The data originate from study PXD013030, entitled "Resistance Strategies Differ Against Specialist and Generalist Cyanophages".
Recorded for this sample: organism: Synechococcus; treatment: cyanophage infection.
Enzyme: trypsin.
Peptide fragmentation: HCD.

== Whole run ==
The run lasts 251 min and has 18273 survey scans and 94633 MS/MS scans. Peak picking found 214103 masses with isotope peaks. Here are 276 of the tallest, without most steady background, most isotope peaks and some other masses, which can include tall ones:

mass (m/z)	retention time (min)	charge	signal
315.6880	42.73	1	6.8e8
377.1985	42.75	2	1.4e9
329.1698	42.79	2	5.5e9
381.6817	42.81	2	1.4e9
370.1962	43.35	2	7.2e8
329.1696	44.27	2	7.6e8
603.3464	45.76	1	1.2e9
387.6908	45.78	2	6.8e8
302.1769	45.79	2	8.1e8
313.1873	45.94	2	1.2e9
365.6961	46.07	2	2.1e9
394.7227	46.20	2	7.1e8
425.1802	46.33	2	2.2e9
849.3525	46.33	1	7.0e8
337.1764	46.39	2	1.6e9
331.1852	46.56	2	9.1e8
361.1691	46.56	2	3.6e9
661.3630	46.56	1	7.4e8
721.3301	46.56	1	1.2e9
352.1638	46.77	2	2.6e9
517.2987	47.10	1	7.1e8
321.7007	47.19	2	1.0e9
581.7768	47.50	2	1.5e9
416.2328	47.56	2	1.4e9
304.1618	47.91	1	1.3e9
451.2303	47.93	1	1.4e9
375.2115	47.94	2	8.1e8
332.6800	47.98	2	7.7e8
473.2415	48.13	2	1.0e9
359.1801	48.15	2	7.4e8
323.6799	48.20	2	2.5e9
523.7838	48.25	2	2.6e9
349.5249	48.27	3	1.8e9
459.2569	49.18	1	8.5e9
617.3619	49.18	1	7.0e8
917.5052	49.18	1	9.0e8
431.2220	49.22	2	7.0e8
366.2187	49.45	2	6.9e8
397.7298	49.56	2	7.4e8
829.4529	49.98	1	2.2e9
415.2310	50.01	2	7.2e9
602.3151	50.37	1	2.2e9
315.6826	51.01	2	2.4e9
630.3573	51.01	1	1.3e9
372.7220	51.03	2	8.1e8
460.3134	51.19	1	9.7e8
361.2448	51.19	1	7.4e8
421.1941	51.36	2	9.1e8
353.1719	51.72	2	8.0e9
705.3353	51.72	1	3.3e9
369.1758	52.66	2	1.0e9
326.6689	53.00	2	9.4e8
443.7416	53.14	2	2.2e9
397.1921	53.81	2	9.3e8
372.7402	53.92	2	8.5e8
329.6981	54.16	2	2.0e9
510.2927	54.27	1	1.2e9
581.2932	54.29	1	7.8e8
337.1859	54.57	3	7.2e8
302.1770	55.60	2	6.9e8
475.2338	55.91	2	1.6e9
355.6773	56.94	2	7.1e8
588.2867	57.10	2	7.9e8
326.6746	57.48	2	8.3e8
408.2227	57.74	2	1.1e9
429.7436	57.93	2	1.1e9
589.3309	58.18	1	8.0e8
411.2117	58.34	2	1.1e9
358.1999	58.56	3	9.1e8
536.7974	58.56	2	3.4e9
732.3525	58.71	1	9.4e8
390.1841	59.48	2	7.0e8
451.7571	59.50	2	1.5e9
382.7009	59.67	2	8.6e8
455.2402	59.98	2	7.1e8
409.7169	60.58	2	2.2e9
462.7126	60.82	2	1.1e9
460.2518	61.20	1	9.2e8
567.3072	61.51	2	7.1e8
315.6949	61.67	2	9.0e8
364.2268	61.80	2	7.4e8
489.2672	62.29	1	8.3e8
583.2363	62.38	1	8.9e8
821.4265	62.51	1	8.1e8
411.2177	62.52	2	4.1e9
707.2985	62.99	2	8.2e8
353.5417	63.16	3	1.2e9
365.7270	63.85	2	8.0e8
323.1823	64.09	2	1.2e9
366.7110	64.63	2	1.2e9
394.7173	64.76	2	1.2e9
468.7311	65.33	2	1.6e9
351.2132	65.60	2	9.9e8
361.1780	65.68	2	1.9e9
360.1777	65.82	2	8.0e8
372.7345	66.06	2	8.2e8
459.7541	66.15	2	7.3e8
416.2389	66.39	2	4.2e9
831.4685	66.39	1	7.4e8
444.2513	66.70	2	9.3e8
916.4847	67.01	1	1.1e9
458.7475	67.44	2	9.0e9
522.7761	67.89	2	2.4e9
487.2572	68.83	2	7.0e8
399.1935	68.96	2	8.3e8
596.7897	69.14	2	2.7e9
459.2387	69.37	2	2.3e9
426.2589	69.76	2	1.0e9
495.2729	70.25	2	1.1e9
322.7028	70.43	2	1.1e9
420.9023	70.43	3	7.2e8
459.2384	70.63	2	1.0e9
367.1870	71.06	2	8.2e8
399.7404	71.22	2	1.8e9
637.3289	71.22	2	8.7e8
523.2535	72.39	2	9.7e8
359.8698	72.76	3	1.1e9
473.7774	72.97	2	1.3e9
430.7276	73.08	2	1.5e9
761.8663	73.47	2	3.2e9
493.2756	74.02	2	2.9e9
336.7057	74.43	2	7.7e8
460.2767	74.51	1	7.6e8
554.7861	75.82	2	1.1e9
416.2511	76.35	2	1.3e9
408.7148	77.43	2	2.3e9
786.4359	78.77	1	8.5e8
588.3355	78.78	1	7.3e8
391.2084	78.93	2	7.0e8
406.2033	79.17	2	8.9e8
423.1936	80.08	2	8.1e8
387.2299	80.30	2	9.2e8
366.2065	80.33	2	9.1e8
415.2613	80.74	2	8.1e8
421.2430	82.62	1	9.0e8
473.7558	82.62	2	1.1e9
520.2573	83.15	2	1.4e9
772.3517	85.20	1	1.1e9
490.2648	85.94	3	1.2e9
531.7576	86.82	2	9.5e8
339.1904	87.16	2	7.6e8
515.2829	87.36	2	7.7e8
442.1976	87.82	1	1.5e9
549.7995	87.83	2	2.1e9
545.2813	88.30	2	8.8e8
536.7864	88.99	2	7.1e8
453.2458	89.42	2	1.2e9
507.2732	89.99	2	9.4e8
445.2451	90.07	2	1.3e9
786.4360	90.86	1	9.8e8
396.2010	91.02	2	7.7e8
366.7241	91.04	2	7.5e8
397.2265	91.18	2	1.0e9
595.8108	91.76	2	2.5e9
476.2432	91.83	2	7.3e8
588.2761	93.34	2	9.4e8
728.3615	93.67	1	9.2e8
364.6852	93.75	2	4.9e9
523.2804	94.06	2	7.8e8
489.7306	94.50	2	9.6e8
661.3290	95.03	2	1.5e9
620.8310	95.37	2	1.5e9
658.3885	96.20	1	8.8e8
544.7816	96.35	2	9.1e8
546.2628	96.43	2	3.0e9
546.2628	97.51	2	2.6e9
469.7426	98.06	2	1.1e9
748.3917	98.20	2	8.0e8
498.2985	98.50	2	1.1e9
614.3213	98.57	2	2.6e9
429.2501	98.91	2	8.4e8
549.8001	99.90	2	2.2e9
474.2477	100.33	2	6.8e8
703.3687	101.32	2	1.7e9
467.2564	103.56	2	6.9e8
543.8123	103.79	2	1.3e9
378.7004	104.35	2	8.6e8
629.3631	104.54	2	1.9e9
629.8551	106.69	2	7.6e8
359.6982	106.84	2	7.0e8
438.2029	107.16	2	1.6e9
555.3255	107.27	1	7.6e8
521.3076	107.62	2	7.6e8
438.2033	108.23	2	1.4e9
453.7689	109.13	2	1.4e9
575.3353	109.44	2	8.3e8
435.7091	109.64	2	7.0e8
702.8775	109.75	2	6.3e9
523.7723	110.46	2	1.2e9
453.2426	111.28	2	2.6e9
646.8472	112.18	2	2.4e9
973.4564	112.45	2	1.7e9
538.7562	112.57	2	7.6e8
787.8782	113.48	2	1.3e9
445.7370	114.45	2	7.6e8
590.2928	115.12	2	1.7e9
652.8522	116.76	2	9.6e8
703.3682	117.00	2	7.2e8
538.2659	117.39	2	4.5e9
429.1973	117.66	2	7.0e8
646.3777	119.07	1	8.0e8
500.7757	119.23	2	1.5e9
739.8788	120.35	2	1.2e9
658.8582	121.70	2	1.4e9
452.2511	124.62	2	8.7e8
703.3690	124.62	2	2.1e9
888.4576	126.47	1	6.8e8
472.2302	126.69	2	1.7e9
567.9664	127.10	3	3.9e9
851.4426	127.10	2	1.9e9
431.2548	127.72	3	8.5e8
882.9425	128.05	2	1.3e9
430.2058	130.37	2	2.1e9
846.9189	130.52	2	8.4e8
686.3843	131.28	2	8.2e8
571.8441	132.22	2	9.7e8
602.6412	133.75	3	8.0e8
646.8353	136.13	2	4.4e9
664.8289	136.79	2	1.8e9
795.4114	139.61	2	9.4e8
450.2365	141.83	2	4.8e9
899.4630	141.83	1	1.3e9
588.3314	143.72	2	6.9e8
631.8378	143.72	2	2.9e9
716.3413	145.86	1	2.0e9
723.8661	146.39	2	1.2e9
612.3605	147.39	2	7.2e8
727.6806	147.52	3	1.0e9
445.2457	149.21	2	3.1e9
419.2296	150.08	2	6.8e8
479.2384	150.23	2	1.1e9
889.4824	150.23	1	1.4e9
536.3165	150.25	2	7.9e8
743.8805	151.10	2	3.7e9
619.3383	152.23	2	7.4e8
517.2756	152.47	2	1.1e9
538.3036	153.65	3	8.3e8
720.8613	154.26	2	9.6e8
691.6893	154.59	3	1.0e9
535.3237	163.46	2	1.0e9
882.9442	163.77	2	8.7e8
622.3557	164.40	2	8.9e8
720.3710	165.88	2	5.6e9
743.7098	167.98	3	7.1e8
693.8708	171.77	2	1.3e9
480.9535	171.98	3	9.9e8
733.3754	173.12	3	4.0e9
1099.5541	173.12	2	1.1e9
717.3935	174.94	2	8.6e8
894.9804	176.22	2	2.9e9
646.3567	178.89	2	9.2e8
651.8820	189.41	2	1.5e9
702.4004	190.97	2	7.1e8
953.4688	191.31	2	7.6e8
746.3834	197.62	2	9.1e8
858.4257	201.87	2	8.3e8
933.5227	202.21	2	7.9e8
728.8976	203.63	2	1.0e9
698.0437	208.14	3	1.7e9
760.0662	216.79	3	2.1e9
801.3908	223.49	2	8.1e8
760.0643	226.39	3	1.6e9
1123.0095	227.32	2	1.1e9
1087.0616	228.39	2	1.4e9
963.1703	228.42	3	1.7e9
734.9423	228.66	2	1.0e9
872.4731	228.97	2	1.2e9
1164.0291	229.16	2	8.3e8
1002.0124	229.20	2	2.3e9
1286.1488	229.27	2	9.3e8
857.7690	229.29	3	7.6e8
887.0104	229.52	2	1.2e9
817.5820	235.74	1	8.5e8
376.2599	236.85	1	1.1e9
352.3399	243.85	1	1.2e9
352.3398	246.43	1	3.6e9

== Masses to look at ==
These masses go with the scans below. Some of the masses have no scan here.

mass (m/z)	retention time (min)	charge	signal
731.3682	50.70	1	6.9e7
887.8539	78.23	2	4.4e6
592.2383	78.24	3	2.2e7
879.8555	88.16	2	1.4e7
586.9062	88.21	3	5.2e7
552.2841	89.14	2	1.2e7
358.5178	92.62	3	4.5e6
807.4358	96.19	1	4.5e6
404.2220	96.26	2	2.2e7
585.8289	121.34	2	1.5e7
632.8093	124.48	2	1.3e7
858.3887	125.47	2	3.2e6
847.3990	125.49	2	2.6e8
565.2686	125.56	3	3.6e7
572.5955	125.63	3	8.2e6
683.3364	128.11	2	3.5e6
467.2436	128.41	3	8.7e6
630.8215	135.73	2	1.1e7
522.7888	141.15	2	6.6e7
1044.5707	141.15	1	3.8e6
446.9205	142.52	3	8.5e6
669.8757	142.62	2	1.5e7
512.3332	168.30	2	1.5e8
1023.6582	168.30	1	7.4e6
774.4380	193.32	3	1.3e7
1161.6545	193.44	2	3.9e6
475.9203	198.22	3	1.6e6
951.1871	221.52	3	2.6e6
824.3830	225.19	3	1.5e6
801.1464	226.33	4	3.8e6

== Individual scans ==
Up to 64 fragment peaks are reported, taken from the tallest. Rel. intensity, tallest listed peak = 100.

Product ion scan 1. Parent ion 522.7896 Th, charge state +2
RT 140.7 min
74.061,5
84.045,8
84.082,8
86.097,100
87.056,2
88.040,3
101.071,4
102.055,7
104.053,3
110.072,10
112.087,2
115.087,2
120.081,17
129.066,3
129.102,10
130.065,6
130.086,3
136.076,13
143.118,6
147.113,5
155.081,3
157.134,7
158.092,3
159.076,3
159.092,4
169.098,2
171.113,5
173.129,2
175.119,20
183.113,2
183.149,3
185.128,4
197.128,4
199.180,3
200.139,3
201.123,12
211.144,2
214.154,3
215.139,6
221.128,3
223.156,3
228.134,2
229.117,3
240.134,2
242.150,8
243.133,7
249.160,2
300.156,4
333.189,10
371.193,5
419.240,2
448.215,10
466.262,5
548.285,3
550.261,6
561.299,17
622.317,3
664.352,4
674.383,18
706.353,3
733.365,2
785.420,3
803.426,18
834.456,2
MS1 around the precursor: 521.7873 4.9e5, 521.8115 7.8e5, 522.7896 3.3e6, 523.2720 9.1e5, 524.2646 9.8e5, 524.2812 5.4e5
Leading candidate: AGIELLDASR
Confidence: high
Next best: none
Annotation:
- immonium E-H2O, 84.045
- immonium L/I, 86.097
- immonium D, 88.040
- a(2), 101.071
- immonium E, 102.055
- immonium R-NH3, 112.087
- b(2), 129.066
- GI-CO internal, 143.118
- y(1)-NH3, 158.092
- AS internal, 159.076
- GI internal, 171.113
- y(1), 175.119
- LD-CO internal, 201.123
- a(3), 214.154
- IE-CO internal, 215.139
- LD internal, 229.117
- b(3), 242.150
- IE internal, 243.133
- GIE internal, 300.156
- y(3), 333.189
- b(4), 371.193
- y(4), 448.215
- b(5)-H2O, 466.262
- y(5), 561.299
- y(6), 674.383
- y(7)-H2O, 785.420
- y(7), 803.426

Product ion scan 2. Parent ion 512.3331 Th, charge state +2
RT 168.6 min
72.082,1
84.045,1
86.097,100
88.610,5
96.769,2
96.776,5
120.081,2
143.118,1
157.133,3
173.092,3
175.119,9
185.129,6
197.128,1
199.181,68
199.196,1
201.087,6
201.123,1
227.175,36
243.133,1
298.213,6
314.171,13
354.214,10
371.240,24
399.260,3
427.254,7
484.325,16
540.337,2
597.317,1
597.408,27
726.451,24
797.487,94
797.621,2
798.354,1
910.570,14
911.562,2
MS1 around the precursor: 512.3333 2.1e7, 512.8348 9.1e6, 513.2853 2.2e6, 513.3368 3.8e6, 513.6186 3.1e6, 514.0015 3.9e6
Leading candidate: ILAELIPVR
Confidence: high
Next best: none
Annotation:
- immonium V, 72.082
- immonium E-H2O, 84.045
- immonium L/I, 86.097
- LA-CO internal, 157.133
- AE-CO internal, 173.092
- y(1), 175.119
- LA internal, 185.129
- PV internal, 197.128
- a(2), 199.181
- AE internal, 201.087
- b(2), 227.175
- EL internal, 243.133
- b(3), 298.213
- LAE internal, 314.171
- y(3)-NH3, 354.214
- y(3), 371.240
- a(4), 399.260
- b(4), 427.254
- y(4), 484.325
- b(5), 540.337
- y(5), 597.408
- y(6), 726.451
- y(7), 797.487
- y(8), 910.570

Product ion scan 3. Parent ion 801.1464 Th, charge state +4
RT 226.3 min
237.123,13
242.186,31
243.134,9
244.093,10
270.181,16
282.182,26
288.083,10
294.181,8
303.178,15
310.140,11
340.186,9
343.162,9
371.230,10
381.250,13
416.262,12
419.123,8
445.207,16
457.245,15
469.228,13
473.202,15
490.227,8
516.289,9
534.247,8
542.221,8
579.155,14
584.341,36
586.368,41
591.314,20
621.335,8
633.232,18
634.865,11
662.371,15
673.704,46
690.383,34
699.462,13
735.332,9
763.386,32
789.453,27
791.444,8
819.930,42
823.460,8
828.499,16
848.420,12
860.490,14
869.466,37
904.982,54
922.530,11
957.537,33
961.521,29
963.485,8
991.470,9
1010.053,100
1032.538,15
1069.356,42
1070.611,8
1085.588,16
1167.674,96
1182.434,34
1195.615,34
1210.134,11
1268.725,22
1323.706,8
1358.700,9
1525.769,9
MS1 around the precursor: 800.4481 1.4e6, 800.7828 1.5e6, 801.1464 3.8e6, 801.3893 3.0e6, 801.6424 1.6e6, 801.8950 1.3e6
Leading candidate: EPTYC(+57.02)MGDDIPLAVLSDKPHLLYDYFK as its M+1 isotope
Confidence: fairly high
Next best: none
Annotation:
- PLA internal, 282.182
- GDD internal, 288.083
- y(2), 294.181
- b(3)-H2O, 310.140
- AVLS internal, 371.230
- PLAV internal, 381.250
- MGDD internal, 419.123
- y(3), 457.245
- b(4)-H2O, 473.202
- b(5)-H2O, 633.232
- y(17)^3, 673.704
- y(5), 735.332
- y(12)^2, 763.386
- y(13)^2, 819.930
- y(6), 848.420
- y(14)^2, 869.466
- y(15)^2, 904.982
- y(17)^2, 1010.053
- b(9), 1069.356
- b(10), 1182.434
- y(9), 1195.615
- y(21)^2, 1210.134
- y(10), 1323.706
- y(12), 1525.769

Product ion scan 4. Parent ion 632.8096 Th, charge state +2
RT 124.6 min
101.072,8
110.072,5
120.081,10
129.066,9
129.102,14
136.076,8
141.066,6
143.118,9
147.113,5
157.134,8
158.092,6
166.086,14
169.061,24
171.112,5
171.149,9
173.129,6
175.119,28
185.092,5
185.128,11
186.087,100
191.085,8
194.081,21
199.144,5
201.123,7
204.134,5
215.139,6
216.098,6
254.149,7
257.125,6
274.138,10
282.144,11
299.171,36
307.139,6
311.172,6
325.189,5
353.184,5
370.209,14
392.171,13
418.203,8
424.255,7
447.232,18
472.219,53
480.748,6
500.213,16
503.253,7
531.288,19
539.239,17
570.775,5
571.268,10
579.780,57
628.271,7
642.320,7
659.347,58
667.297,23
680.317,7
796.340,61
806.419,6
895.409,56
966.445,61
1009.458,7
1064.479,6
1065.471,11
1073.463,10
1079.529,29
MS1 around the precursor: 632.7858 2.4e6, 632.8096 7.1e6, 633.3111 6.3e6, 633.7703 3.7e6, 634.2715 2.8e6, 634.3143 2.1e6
Leading candidate: (+57.02)-GALAVEQFGC(+57.02)R
Confidence: medium
Next best: none
Annotation:
- immonium Q, 101.072
- immonium F, 120.081
- AV-CO internal, 143.118
- AL-CO internal, 157.134
- a(2), 158.092
- AV internal, 171.112
- y(1), 175.119
- AL internal, 185.128
- b(2), 186.087
- b(3), 299.171
- b(4), 370.209
- y(3), 392.171
- y(4), 539.239
- y(5), 667.297
- y(6), 796.340
- y(7), 895.409
- y(8), 966.445
- b(10)-NH3, 1073.463
- y(9), 1079.529

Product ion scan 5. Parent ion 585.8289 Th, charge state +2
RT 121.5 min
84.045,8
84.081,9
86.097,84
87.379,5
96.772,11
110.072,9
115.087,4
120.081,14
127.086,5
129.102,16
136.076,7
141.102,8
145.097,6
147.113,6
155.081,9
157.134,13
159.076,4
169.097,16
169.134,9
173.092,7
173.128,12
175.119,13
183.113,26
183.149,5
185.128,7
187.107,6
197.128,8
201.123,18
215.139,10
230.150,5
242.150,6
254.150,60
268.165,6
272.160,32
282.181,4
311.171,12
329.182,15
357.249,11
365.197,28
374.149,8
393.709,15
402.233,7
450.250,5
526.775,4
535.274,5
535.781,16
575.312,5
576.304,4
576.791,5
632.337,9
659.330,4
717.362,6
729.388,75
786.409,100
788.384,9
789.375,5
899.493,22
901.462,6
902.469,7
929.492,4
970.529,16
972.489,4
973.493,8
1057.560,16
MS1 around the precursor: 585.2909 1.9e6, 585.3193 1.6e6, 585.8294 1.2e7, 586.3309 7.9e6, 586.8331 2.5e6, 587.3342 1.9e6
Leading candidate: ISALGPGGLTRE
Confidence: low
Next best: LSALGPGGLTRE (low)
Annotation (best match):
- immonium E-H2O, 84.045
- immonium L/I, 86.097
- GP-CO internal, 127.086
- GP internal, 155.081
- AL-CO internal, 157.134
- SA internal, 159.076
- a(2), 173.128
- b(2)-H2O, 183.113
- AL internal, 185.128
- LT-H2O internal, 197.128
- b(2), 201.123
- LT internal, 215.139
- ALG internal, 242.150
- b(3)-H2O, 254.150
- LGP internal, 268.165
- b(3), 272.160
- SALG internal, 329.182
- y(7)^2, 365.197
- y(8)^2, 393.709
- y(9)^2, 450.250
- y(5), 575.312
- y(6), 632.337
- y(7), 729.388
- y(8), 786.409
- y(9), 899.493
- y(10), 970.529
- y(11), 1057.560

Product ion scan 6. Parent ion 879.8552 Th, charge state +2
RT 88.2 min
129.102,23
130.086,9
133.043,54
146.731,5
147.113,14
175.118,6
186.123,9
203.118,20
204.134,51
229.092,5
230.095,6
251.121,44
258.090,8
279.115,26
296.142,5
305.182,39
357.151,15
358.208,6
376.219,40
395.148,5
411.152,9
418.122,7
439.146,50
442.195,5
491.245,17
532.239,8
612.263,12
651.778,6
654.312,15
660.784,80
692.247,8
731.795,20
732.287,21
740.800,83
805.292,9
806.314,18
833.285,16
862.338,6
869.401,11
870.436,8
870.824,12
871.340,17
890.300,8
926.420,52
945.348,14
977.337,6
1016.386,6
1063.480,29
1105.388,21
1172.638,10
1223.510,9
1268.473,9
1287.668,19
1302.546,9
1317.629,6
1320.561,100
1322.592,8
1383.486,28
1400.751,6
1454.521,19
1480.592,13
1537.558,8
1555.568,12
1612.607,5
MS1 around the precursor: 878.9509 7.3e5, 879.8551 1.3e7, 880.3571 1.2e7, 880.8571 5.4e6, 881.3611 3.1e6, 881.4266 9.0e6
Leading candidate: FMC(+57.02)PC(+57.02)HGSQYDATGK
Confidence: high
Next best: none
Annotation:
- y(1)-H2O, 129.102
- y(1)-NH3, 130.086
- immonium C(cam), 133.043
- y(1), 147.113
- y(2)-H2O, 186.123
- y(2), 204.134
- C(+57.02)P-CO internal, 230.095
- a(2), 251.121
- C(+57.02)P internal, 258.090
- b(2), 279.115
- y(3), 305.182
- y(4)-H2O, 358.208
- y(4), 376.219
- PC(+57.02)H internal, 395.148
- a(3), 411.152
- C(+57.02)PC(+57.02) internal, 418.122
- b(3), 439.146
- y(5), 491.245
- y(10)^2, 532.239
- y(11)^2, 612.263
- y(12)-H2O^2, 651.778
- y(6), 654.312
- y(12)^2, 660.784
- b(11)^2, 692.247
- y(13)-H2O^2, 731.795
- y(13)-NH3^2, 732.287
- y(13)^2, 740.800
- a(6), 805.292
- y(14)^2, 806.314
- b(6), 833.285
- y(8), 869.401
- precursor-NH3^2, 871.340
- b(7), 890.300
- y(9), 926.420
- b(8), 977.337
- y(10), 1063.480
- b(9), 1105.388
- y(11), 1223.510
- b(10), 1268.473
- y(12)-H2O, 1302.546
- y(12), 1320.561
- b(11), 1383.486
- b(12), 1454.521
- y(13), 1480.592
- b(13)-H2O, 1537.558
- b(13), 1555.568
- b(14), 1612.607

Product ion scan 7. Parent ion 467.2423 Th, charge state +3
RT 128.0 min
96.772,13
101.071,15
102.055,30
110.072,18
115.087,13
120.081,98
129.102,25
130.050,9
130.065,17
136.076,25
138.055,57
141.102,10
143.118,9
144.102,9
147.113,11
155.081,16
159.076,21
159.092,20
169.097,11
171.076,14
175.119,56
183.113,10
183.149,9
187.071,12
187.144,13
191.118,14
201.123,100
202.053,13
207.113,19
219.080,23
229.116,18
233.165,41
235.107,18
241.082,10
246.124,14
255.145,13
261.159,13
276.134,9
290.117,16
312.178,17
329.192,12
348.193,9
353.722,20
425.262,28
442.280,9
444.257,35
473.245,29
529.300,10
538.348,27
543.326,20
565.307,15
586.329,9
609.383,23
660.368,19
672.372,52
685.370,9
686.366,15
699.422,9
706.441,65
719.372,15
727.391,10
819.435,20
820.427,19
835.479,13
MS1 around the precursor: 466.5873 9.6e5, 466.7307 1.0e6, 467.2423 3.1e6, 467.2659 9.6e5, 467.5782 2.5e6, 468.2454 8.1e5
Leading candidate: AM(+15.99)AFQEPALLHR
Confidence: high
Next best: none
Annotation:
- immonium Q, 101.071
- immonium E, 102.055
- immonium H, 110.072
- immonium F, 120.081
- b(2)-CH4SO, 155.081
- y(1), 175.119
- b(2), 219.080
- b(3), 290.117
- y(2), 312.178
- y(6)^2, 353.722
- y(3), 425.262
- y(4), 538.348
- y(5), 609.383
- y(6), 706.441
- y(7), 835.479

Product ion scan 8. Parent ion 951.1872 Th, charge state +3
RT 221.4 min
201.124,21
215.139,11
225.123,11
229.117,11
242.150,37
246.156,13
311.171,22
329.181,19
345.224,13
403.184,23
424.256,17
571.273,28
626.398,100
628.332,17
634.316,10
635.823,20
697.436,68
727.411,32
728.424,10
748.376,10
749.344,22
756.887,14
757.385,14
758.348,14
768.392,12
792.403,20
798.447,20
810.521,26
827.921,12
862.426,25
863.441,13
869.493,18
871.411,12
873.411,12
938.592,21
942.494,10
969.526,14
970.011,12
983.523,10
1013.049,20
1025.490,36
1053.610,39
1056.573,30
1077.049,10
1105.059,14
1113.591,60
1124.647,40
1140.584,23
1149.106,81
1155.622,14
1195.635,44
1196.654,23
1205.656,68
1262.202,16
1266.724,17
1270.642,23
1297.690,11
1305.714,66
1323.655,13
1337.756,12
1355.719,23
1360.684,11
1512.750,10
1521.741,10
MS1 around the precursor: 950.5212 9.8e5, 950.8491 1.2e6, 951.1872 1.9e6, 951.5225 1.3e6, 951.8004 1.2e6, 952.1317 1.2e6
Leading candidate: unknown

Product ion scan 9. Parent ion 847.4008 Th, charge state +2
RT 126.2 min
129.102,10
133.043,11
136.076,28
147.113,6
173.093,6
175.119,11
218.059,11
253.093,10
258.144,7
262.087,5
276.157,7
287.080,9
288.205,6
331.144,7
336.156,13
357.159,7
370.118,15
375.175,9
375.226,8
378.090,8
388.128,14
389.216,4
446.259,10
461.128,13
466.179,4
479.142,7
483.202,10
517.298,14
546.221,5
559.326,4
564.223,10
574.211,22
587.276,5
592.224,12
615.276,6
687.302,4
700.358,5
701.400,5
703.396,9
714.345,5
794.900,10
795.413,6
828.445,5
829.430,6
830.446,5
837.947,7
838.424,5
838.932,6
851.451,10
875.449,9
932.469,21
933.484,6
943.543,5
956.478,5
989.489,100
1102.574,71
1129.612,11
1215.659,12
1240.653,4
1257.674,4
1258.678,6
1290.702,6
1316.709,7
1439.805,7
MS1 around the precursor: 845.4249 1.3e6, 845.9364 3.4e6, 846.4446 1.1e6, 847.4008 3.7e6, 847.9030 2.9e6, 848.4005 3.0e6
Leading candidate: GC(+57.02)C(+57.02)TIIGGGDSVAAVEK
Confidence: high
Next best: none
Annotation:
- y(1)-H2O, 129.102
- immonium C(cam), 133.043
- y(1), 147.113
- b(2), 218.059
- y(2)-H2O, 258.144
- C(+57.02)T internal, 262.087
- y(2), 276.157
- y(3), 375.226
- b(3), 378.090
- y(4), 446.259
- b(4)-H2O, 461.128
- b(4), 479.142
- y(5), 517.298
- b(5)-H2O, 574.211
- b(5), 592.224
- b(6)-H2O, 687.302
- y(7), 703.396
- y(9), 875.449
- y(10), 932.469
- y(11), 989.489
- y(12), 1102.574
- y(13), 1215.659
- y(14), 1316.709

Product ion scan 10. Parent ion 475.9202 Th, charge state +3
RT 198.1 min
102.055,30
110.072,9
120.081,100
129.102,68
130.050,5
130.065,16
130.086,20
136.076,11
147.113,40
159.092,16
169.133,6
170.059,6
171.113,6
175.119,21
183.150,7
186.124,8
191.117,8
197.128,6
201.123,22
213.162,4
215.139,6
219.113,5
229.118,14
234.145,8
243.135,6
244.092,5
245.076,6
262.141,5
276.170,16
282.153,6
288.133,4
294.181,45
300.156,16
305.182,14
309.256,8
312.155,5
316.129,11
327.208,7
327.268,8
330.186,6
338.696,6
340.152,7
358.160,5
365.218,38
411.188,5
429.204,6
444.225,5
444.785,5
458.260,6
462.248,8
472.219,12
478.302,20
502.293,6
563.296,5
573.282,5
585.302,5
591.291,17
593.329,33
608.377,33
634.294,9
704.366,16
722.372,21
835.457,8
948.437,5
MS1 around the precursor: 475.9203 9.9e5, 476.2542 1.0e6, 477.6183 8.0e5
Leading candidate: FKWELEDLAFK
Confidence: high
Next best: none
Annotation:
- immonium E, 102.055
- immonium F, 120.081
- y(1)-H2O, 129.102
- y(1)-NH3, 130.086
- y(1), 147.113
- immonium W, 159.092
- AF-CO internal, 191.117
- DL-CO internal, 201.123
- EL-CO internal, 215.139
- AF internal, 219.113
- DL internal, 229.118
- EL internal, 243.135
- ED internal, 245.076
- b(2), 276.170
- WE-CO internal, 288.133
- y(2), 294.181
- DLA internal, 300.156
- WE internal, 316.129
- LED-H2O internal, 340.152
- LED internal, 358.160
- y(3), 365.218
- KWE internal, 444.225
- b(3), 462.248
- y(4), 478.302
- a(4), 563.296
- b(4)-H2O, 573.282
- b(4), 591.291
- y(5), 593.329
- y(6), 722.372
- y(7), 835.457
- b(7), 948.437

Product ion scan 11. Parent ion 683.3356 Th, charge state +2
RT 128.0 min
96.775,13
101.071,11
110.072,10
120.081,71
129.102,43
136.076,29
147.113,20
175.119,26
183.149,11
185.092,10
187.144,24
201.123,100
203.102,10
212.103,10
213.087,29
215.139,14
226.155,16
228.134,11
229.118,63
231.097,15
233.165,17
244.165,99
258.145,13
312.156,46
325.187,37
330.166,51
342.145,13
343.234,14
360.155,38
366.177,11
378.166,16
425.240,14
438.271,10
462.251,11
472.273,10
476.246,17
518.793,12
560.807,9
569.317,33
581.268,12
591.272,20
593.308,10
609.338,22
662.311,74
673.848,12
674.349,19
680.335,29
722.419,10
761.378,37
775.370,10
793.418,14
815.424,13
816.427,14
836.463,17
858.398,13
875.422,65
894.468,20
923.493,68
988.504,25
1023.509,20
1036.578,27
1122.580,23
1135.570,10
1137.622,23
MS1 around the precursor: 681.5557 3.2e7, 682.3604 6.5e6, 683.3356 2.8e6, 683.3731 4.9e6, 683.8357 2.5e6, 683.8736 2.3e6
Leading candidate: ETFLNVADNSGAK
Confidence: high
Next best: none
Annotation:
- immonium F, 120.081
- y(1)-H2O, 129.102
- y(1), 147.113
- y(2)-NH3, 201.123
- a(2), 203.102
- b(2)-H2O, 213.087
- b(2), 231.097
- y(3)-NH3, 258.145
- b(3)-H2O, 360.155
- b(3), 378.166
- y(5), 476.246
- y(6), 591.272
- y(7), 662.311
- y(8), 761.378
- y(9)-NH3, 858.398
- y(9), 875.422
- y(10), 988.504
- y(11), 1135.570

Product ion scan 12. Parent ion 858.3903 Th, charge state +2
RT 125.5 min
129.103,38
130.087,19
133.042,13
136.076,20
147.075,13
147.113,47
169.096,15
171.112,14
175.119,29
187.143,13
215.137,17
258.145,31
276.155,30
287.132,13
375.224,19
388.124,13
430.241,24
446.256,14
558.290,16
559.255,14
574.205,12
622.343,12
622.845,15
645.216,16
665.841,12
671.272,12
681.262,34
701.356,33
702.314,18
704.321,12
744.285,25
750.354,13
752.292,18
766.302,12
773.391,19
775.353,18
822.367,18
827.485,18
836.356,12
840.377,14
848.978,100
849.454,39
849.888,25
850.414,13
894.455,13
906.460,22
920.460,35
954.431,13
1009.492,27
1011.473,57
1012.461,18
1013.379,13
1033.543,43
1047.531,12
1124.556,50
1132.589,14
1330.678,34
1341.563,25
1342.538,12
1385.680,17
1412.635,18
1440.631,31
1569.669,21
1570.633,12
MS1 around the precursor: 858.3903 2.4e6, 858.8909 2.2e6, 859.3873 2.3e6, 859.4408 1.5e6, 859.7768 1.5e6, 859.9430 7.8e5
Leading candidate: GC(+57.02)C(+57.02)TIIGGGDSVAAVEK with a sodium ion in place of a proton (+21.982 Da); the site is not settled
Confidence: low
Next best: none
Annotation:
- y(1)-H2O, 129.103
- y(1)-NH3, 130.087
- immonium C(cam), 133.042
- y(1), 147.113
- y(2)-H2O, 258.145
- y(2), 276.155
- y(3), 375.224
- y(4), 446.256
- b(5)-H2O, 574.205
- y(11), 1011.473
- b(10), 1013.379
- y(12), 1124.556
- b(14), 1341.563
- a(15), 1412.635
- b(15), 1440.631
- b(16), 1569.669

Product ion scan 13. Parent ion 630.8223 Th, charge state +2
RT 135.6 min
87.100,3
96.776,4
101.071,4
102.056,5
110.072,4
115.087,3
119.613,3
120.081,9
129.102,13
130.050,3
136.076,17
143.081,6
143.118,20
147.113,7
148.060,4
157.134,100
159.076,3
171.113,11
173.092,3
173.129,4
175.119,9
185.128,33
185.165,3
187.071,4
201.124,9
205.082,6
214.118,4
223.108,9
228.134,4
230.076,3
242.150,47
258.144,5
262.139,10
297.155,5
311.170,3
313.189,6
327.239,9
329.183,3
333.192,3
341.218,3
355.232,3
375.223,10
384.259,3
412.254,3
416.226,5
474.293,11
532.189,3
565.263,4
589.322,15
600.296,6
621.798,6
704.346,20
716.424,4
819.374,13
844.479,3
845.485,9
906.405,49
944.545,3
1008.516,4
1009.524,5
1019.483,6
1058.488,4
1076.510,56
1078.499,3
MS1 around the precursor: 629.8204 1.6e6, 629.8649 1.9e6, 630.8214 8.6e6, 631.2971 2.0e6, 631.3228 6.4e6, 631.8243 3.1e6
Leading candidate: AIGLSDN(+0.98)DVLDK
Confidence: high
Next best: none
Annotation:
- y(1)-H2O, 129.102
- IG-CO internal, 143.118
- y(1), 147.113
- a(2), 157.134
- IG internal, 171.113
- LS-CO internal, 173.129
- b(2), 185.128
- LS internal, 201.124
- b(3), 242.150
- GLS internal, 258.144
- y(2), 262.139
- a(4), 327.239
- b(4), 355.232
- y(3), 375.223
- y(4), 474.293
- y(5), 589.322
- y(6), 704.346
- y(7), 819.374
- y(8), 906.405
- y(9), 1019.483
- y(10), 1076.510

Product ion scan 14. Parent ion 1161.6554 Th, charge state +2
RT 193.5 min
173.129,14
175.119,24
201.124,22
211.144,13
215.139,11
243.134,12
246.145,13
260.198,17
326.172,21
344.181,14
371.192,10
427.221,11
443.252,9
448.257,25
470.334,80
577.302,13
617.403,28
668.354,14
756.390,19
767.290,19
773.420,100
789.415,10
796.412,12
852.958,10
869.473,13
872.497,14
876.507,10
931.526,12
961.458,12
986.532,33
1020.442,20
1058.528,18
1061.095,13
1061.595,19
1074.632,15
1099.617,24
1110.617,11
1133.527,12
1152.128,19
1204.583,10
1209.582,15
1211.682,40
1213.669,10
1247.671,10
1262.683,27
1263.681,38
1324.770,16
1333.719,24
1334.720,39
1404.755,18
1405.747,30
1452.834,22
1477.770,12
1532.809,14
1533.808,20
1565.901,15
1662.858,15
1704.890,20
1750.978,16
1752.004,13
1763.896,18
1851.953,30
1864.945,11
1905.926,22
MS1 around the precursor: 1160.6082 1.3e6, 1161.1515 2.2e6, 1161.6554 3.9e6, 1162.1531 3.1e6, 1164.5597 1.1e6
Leading candidate: TVLEQGQIQIHTENIFPIIK as its M+1 isotope
Confidence: high
Next best: none
Annotation:
- a(2), 173.129
- b(2), 201.124
- y(2), 260.198
- LEQ internal, 371.192
- b(4), 443.252
- y(4), 470.334
- y(5), 617.403
- b(7), 756.390
- b(14)^2, 796.412
- b(15)^2, 852.958
- b(8), 869.473
- y(16)-NH3^2, 931.526
- y(18)^2, 1061.095
- y(18)^2 iso1, 1061.595
- y(9), 1074.632
- b(10), 1110.617
- precursor-H2O^2, 1152.128
- y(10), 1211.682
- b(11), 1247.671
- y(11), 1324.770
- y(12), 1452.834
- b(13), 1477.770
- y(13), 1565.901
- b(15), 1704.890
- y(15), 1750.978
- b(16), 1851.953

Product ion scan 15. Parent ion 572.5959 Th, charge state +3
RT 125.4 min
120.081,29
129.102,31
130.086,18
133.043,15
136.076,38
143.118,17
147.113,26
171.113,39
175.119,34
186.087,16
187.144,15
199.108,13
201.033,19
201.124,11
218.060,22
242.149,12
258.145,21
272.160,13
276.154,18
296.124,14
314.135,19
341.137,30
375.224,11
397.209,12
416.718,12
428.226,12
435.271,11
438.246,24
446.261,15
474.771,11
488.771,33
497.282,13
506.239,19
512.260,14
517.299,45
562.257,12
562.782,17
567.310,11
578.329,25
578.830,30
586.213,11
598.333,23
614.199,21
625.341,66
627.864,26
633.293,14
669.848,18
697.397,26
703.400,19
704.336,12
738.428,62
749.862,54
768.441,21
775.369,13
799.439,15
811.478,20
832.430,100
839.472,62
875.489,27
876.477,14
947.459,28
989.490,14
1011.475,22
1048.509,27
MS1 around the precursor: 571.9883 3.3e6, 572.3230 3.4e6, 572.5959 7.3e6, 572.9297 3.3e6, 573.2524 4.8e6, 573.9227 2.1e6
Relative to scan 9, the neutral mass is about 21.98 Da heavier. The peaks in common include scan 9's b(2), y(1), y(2), y(3), y(4), y(5) and y(7). Moved by the same mass: scan 9's y(11) to 1011.475.
Leading candidate: GC(+57.02)C(+57.02)TIIGGGDSVAAVEK with a sodium ion in place of a proton (+21.982 Da) (unlocalised)
Confidence: fairly high
Next best: none
Annotation:
- y(1)-H2O, 129.102
- y(1)-NH3, 130.086
- immonium C(cam), 133.043
- y(1), 147.113
- b(2), 218.060
- VAA internal, 242.149
- y(2)-H2O, 258.145
- y(2), 276.154
- y(3), 375.224
- y(4), 446.261
- y(11)^2, 506.239
- y(5), 517.299
- y(12)^2, 562.782
- y(14)^2, 669.848
- y(7), 703.400
- y(15)^2, 749.862
- y(11), 1011.475

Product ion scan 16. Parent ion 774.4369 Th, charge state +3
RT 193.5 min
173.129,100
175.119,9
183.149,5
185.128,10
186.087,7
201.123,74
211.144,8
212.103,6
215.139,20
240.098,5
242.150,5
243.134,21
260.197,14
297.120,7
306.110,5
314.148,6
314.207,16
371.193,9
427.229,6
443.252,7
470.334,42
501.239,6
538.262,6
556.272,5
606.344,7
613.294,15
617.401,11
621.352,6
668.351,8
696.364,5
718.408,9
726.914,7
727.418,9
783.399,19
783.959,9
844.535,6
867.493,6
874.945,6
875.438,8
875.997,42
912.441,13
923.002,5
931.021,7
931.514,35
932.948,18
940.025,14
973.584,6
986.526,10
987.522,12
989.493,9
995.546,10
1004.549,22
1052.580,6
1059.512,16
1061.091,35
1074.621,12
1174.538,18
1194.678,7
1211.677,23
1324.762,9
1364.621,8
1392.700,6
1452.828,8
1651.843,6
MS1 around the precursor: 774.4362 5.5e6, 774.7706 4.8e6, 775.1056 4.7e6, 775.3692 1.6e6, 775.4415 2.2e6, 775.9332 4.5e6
Leading candidate: TVLEQGQIQIHTENIFPIIK
Confidence: high
Next best: none
Annotation:
- a(2), 173.129
- PI-CO internal, 183.149
- QG internal, 186.087
- b(2), 201.123
- PI internal, 211.144
- LE-CO internal, 215.139
- QI internal, 242.150
- LE internal, 243.134
- y(2), 260.197
- QGQ internal, 314.148
- b(3), 314.207
- LEQ internal, 371.193
- QGQI internal, 427.229
- b(4), 443.252
- y(4), 470.334
- y(10)^2, 606.344
- y(5), 617.401
- y(12)-NH3^2, 718.408
- y(12)^2, 726.914
- y(12)^2 iso1, 727.418
- y(7), 844.535
- y(15)^2, 875.997
- y(16)-H2O^2, 931.021
- y(16)-NH3^2, 931.514
- y(16)^2, 940.025
- y(17)-H2O^2, 995.546
- y(17)^2, 1004.549
- y(18)-NH3^2, 1052.580
- y(18)^2, 1061.091
- y(9), 1074.621
- y(10), 1211.677
- y(11), 1324.762
- y(12), 1452.828

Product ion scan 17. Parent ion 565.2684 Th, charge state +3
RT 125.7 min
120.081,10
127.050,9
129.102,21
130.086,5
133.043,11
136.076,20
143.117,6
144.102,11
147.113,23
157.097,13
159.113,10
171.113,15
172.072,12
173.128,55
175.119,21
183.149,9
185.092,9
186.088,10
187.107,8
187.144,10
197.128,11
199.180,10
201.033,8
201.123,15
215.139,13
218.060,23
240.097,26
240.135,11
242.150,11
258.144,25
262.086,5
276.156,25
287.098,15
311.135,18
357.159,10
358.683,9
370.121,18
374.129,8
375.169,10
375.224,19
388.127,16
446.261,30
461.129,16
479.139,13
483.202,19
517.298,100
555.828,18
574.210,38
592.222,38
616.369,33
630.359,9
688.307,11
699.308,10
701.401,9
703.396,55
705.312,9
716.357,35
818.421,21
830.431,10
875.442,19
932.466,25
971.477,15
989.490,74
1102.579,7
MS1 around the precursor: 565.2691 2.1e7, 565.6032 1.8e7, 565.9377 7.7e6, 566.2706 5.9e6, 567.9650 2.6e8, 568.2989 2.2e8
Same neutral mass as scan 9, in a different charge state. Shared peaks include scan 9's y(3), y(4), y(5), y(7), y(9), y(10), y(11) and y(12).
Leading candidate: GC(+57.02)C(+57.02)TIIGGGDSVAAVEK
Confidence: high
Next best: none
Annotation:
- y(1)-H2O, 129.102
- y(1)-NH3, 130.086
- immonium C(cam), 133.043
- IG-CO internal, 143.117
- y(1), 147.113
- SV-CO internal, 159.113
- IG internal, 171.113
- GGG internal, 172.072
- SV internal, 187.107
- TI-CO internal, 187.144
- TI-H2O internal, 197.128
- TI internal, 215.139
- b(2), 218.060
- VAA internal, 242.150
- y(2)-H2O, 258.144
- C(+57.02)T internal, 262.086
- y(2), 276.156
- GGGD internal, 287.098
- C(+57.02)TI-H2O internal, 357.159
- C(+57.02)TI internal, 375.169
- y(3), 375.224
- y(4), 446.261
- b(4)-H2O, 461.129
- b(4), 479.139
- y(5), 517.298
- b(5)-H2O, 574.210
- b(5), 592.222
- y(6), 616.369
- y(7), 703.396
- b(6), 705.312
- y(8), 818.421
- y(9), 875.442
- y(10), 932.466
- y(11)-H2O, 971.477
- y(11), 989.490
- y(12), 1102.579

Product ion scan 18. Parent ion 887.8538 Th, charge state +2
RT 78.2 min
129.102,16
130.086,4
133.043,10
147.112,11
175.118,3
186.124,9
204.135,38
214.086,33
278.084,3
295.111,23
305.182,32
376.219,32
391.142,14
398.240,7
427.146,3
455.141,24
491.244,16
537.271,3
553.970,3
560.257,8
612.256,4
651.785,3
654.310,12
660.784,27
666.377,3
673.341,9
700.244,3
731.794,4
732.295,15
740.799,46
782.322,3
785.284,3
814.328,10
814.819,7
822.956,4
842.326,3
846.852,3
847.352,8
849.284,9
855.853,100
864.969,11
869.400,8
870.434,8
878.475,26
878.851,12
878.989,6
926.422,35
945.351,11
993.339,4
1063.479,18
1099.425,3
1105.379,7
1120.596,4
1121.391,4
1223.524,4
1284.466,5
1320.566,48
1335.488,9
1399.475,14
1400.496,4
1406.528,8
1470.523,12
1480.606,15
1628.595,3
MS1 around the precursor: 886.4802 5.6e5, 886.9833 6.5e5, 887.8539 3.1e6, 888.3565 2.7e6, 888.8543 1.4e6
Compared with scan 6, the neutral mass is about 16.00 Da heavier. Shared peaks include that scan's y(9), y(10), y(11), y(11)^2, y(12), y(12)^2, y(13) and y(13)^2. Shifted by that mass: that scan's b(2) to 295.111, b(3) to 455.141, b(6) to 849.284, b(8) to 993.339, b(9) to 1121.391.
Leading candidate: FM(+15.99)C(+57.02)PC(+57.02)HGSQYDATGK
Confidence: high
Next best: none
Annotation:
- y(1)-H2O, 129.102
- y(1)-NH3, 130.086
- immonium C(cam), 133.043
- y(1), 147.112
- y(2)-H2O, 186.124
- y(2), 204.135
- b(2), 295.111
- y(3), 305.182
- y(4), 376.219
- b(3)-CH4SO, 391.142
- a(3), 427.146
- b(3), 455.141
- y(5), 491.244
- y(11)^2, 612.256
- y(12)-H2O^2, 651.785
- y(6), 654.310
- y(12)^2, 660.784
- b(11)^2, 700.244
- y(13)-H2O^2, 731.794
- y(13)-NH3^2, 732.295
- y(13)^2, 740.799
- y(14)-CH4SO^2, 782.322
- b(6)-CH4SO, 785.284
- y(14)^2, 814.328
- b(6), 849.284
- precursor-CH4SO^2, 855.853
- y(8), 869.400
- precursor-H2O^2, 878.851
- y(9), 926.422
- b(8), 993.339
- y(10), 1063.479
- b(9), 1121.391
- y(11), 1223.524
- b(10), 1284.466
- y(12), 1320.566
- b(11)-CH4SO, 1335.488
- b(11), 1399.475
- b(12)-CH4SO, 1406.528
- b(12), 1470.523
- y(13), 1480.606
- b(14), 1628.595

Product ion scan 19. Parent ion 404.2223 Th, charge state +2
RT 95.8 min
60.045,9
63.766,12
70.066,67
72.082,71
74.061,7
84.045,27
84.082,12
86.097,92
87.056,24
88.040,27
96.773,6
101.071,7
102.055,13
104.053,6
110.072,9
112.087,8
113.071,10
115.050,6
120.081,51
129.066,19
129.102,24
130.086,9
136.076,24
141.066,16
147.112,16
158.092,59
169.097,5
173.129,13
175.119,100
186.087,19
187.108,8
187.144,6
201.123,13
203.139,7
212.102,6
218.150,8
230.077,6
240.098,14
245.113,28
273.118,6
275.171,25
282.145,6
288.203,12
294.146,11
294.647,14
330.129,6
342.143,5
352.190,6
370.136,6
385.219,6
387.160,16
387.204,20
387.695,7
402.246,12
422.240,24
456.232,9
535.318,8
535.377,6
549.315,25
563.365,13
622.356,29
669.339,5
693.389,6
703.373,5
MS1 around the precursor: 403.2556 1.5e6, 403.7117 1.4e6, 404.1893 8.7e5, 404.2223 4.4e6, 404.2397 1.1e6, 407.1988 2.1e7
Leading candidate: (+57.02)-GASLFGAK
Confidence: fairly high
Next best: none
Annotation:
- immonium S, 60.045
- immonium K-NH3, 84.082
- immonium L/I, 86.097
- a(1), 87.056
- b(1), 115.050
- immonium F, 120.081
- y(1)-H2O, 129.102
- y(1)-NH3, 130.086
- y(1), 147.112
- a(2), 158.092
- b(2), 186.087
- y(2)-NH3, 201.123
- y(2), 218.150
- b(3), 273.118
- y(3), 275.171
- y(4), 422.240
- y(5), 535.318
- y(6), 622.356
- y(7), 693.389

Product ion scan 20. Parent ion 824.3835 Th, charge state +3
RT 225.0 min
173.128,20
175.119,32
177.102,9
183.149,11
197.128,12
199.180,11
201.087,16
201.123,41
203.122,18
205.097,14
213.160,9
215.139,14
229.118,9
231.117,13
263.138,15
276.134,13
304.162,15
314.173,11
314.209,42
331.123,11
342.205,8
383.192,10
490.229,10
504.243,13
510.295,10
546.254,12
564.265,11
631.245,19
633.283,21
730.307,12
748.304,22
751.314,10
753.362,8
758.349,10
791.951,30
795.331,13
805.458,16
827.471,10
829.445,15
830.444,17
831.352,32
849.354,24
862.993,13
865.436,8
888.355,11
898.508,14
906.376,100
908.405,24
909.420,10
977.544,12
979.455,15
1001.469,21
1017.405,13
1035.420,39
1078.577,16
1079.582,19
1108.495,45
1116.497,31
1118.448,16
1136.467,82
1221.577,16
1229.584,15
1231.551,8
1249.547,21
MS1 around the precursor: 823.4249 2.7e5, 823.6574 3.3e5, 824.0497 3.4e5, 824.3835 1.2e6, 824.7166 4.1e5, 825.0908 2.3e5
Leading candidate: VMEQSGYLAELLAEATDESEER as its M+1 isotope
Confidence: fairly high
Next best: none
Annotation:
- y(1), 175.119
- a(2), 203.122
- b(2), 231.117
- y(2), 304.162
- LAE internal, 314.173
- b(7), 795.331
- b(8), 908.405
- b(9), 979.455
- b(10), 1108.495
- y(10)-H2O, 1118.448
- y(10), 1136.467
- b(11), 1221.577
- y(11)-H2O, 1231.551
- y(11), 1249.547

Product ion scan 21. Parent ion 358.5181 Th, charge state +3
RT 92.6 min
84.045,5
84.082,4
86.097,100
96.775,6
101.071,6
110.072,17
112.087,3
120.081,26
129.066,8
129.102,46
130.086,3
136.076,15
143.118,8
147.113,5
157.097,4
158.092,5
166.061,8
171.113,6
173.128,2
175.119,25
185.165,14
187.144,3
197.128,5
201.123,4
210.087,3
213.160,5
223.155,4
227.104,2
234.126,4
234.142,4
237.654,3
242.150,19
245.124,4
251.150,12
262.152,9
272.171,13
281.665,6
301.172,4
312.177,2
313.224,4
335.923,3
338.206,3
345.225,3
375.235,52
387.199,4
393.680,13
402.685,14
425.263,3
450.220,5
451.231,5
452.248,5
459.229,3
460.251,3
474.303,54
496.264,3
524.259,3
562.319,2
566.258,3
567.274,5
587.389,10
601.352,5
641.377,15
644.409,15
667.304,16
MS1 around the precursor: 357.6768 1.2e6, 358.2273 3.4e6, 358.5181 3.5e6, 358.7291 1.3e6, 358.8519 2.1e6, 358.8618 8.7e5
Leading candidate: GVIHTDFER
Confidence: high
Next best: none
Annotation:
- immonium E-H2O, 84.045
- immonium L/I, 86.097
- immonium H, 110.072
- immonium R-NH3, 112.087
- immonium F, 120.081
- a(2), 129.102
- b(2), 157.097
- y(1)-NH3, 158.092
- y(1), 175.119
- VI-CO internal, 185.165
- VI internal, 213.160
- IH-CO internal, 223.155
- IH internal, 251.150
- y(6)-H2O^2, 393.680
- y(6)^2, 402.685
- b(8)^2, 450.220
- y(3), 451.231
- y(7)^2, 459.229
- y(4), 566.258
- y(5), 667.304

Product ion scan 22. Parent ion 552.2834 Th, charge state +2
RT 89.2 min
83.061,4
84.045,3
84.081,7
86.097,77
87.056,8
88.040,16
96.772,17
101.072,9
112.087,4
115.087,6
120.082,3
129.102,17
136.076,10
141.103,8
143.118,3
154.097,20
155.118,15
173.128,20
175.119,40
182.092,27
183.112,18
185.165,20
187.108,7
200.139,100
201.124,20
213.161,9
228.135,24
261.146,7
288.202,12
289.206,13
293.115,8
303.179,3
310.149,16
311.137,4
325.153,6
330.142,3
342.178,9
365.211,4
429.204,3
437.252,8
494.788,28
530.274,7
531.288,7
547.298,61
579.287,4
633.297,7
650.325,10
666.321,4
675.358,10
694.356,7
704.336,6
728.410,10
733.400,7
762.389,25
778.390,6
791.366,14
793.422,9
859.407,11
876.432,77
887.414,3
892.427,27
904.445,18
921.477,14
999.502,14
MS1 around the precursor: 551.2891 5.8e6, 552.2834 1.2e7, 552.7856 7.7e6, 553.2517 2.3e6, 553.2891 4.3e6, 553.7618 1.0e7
Leading candidate: NINSQPFQR
Confidence: high
Next best: none
Annotation:
- immonium Q-NH3, 84.045
- immonium L/I, 86.097
- a(1), 87.056
- immonium Q, 101.072
- immonium R-NH3, 112.087
- immonium F, 120.082
- y(1), 175.119
- a(2), 200.139
- b(2), 228.135
- y(2), 303.179
- b(3)-NH3, 325.153
- NSQ internal, 330.142
- b(3), 342.178
- b(4), 429.204
- y(4)-NH3, 530.274
- y(4), 547.298
- y(5), 675.358
- y(6), 762.389
- y(7)-NH3, 859.407
- y(7), 876.432

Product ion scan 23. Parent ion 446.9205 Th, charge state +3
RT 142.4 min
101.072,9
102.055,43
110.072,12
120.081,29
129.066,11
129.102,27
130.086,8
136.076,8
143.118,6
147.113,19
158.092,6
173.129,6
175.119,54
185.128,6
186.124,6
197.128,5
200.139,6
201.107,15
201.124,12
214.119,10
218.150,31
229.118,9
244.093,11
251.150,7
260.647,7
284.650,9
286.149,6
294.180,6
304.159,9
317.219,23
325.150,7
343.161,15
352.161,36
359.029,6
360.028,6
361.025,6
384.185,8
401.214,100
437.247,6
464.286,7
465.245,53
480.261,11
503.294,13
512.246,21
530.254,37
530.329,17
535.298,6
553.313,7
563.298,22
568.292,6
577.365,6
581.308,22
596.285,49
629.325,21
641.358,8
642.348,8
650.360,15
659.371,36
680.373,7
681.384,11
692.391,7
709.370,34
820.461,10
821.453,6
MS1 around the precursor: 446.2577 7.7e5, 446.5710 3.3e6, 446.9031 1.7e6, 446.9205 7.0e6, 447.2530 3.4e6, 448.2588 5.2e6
Leading candidate: KFGFTVENVVAK
Confidence: high
Next best: none
Annotation:
- immonium E, 102.055
- immonium F, 120.081
- y(1)-H2O, 129.102
- y(1)-NH3, 130.086
- y(1), 147.113
- b(3)-H2O^2, 158.092
- y(2)-H2O, 200.139
- y(2)-NH3, 201.124
- y(2), 218.150
- y(3), 317.219
- VEN-H2O internal, 325.150
- VEN internal, 343.161
- b(4), 480.261
- y(5), 530.329
- a(5), 553.313
- b(5)-H2O, 563.298
- b(5), 581.308
- y(6)-H2O, 641.358
- y(6)-NH3, 642.348
- y(6), 659.371
- b(6), 680.373

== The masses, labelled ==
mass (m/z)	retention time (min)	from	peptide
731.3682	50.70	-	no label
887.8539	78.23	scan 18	FM(+15.99)C(+57.02)PC(+57.02)HGSQYDATGK
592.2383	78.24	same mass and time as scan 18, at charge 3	FM(+15.99)C(+57.02)PC(+57.02)HGSQYDATGK
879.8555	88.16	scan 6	FMC(+57.02)PC(+57.02)HGSQYDATGK
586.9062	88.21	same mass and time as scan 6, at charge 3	FMC(+57.02)PC(+57.02)HGSQYDATGK
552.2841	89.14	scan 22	NINSQPFQR
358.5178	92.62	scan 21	GVIHTDFER
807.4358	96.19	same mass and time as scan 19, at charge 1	(+57.02)-GASLFGAK
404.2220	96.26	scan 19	(+57.02)-GASLFGAK
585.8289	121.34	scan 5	ISALGPGGLTRE (I or L uncertain)
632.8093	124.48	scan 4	(+57.02)-GALAVEQFGC(+57.02)R (uncertain)
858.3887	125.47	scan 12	GC(+57.02)C(+57.02)TIIGGGDSVAAVEK with a sodium ion in place of a proton (+21.982 Da); the site is not settled (only a guess)
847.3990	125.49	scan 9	GC(+57.02)C(+57.02)TIIGGGDSVAAVEK
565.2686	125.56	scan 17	GC(+57.02)C(+57.02)TIIGGGDSVAAVEK
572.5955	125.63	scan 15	GC(+57.02)C(+57.02)TIIGGGDSVAAVEK, carrying a sodium ion in place of a proton (+21.982 Da) at an undetermined site
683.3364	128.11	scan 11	ETFLNVADNSGAK
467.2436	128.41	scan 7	AM(+15.99)AFQEPALLHR
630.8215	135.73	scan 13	AIGLSDN(+0.98)DVLDK
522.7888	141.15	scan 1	AGIELLDASR
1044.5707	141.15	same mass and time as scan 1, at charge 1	AGIELLDASR
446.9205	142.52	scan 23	KFGFTVENVVAK
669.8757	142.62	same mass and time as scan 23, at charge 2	KFGFTVENVVAK
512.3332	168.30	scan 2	ILAELIPVR
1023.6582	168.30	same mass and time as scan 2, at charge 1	ILAELIPVR
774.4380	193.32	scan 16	TVLEQGQIQIHTENIFPIIK
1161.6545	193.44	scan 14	TVLEQGQIQIHTENIFPIIK as its M+1 isotope
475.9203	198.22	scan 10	FKWELEDLAFK
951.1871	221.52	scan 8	no label
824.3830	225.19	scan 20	VMEQSGYLAELLAEATDESEER as its M+1 isotope
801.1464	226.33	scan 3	EPTYC(+57.02)MGDDIPLAVLSDKPHLLYDYFK as its M+1 isotope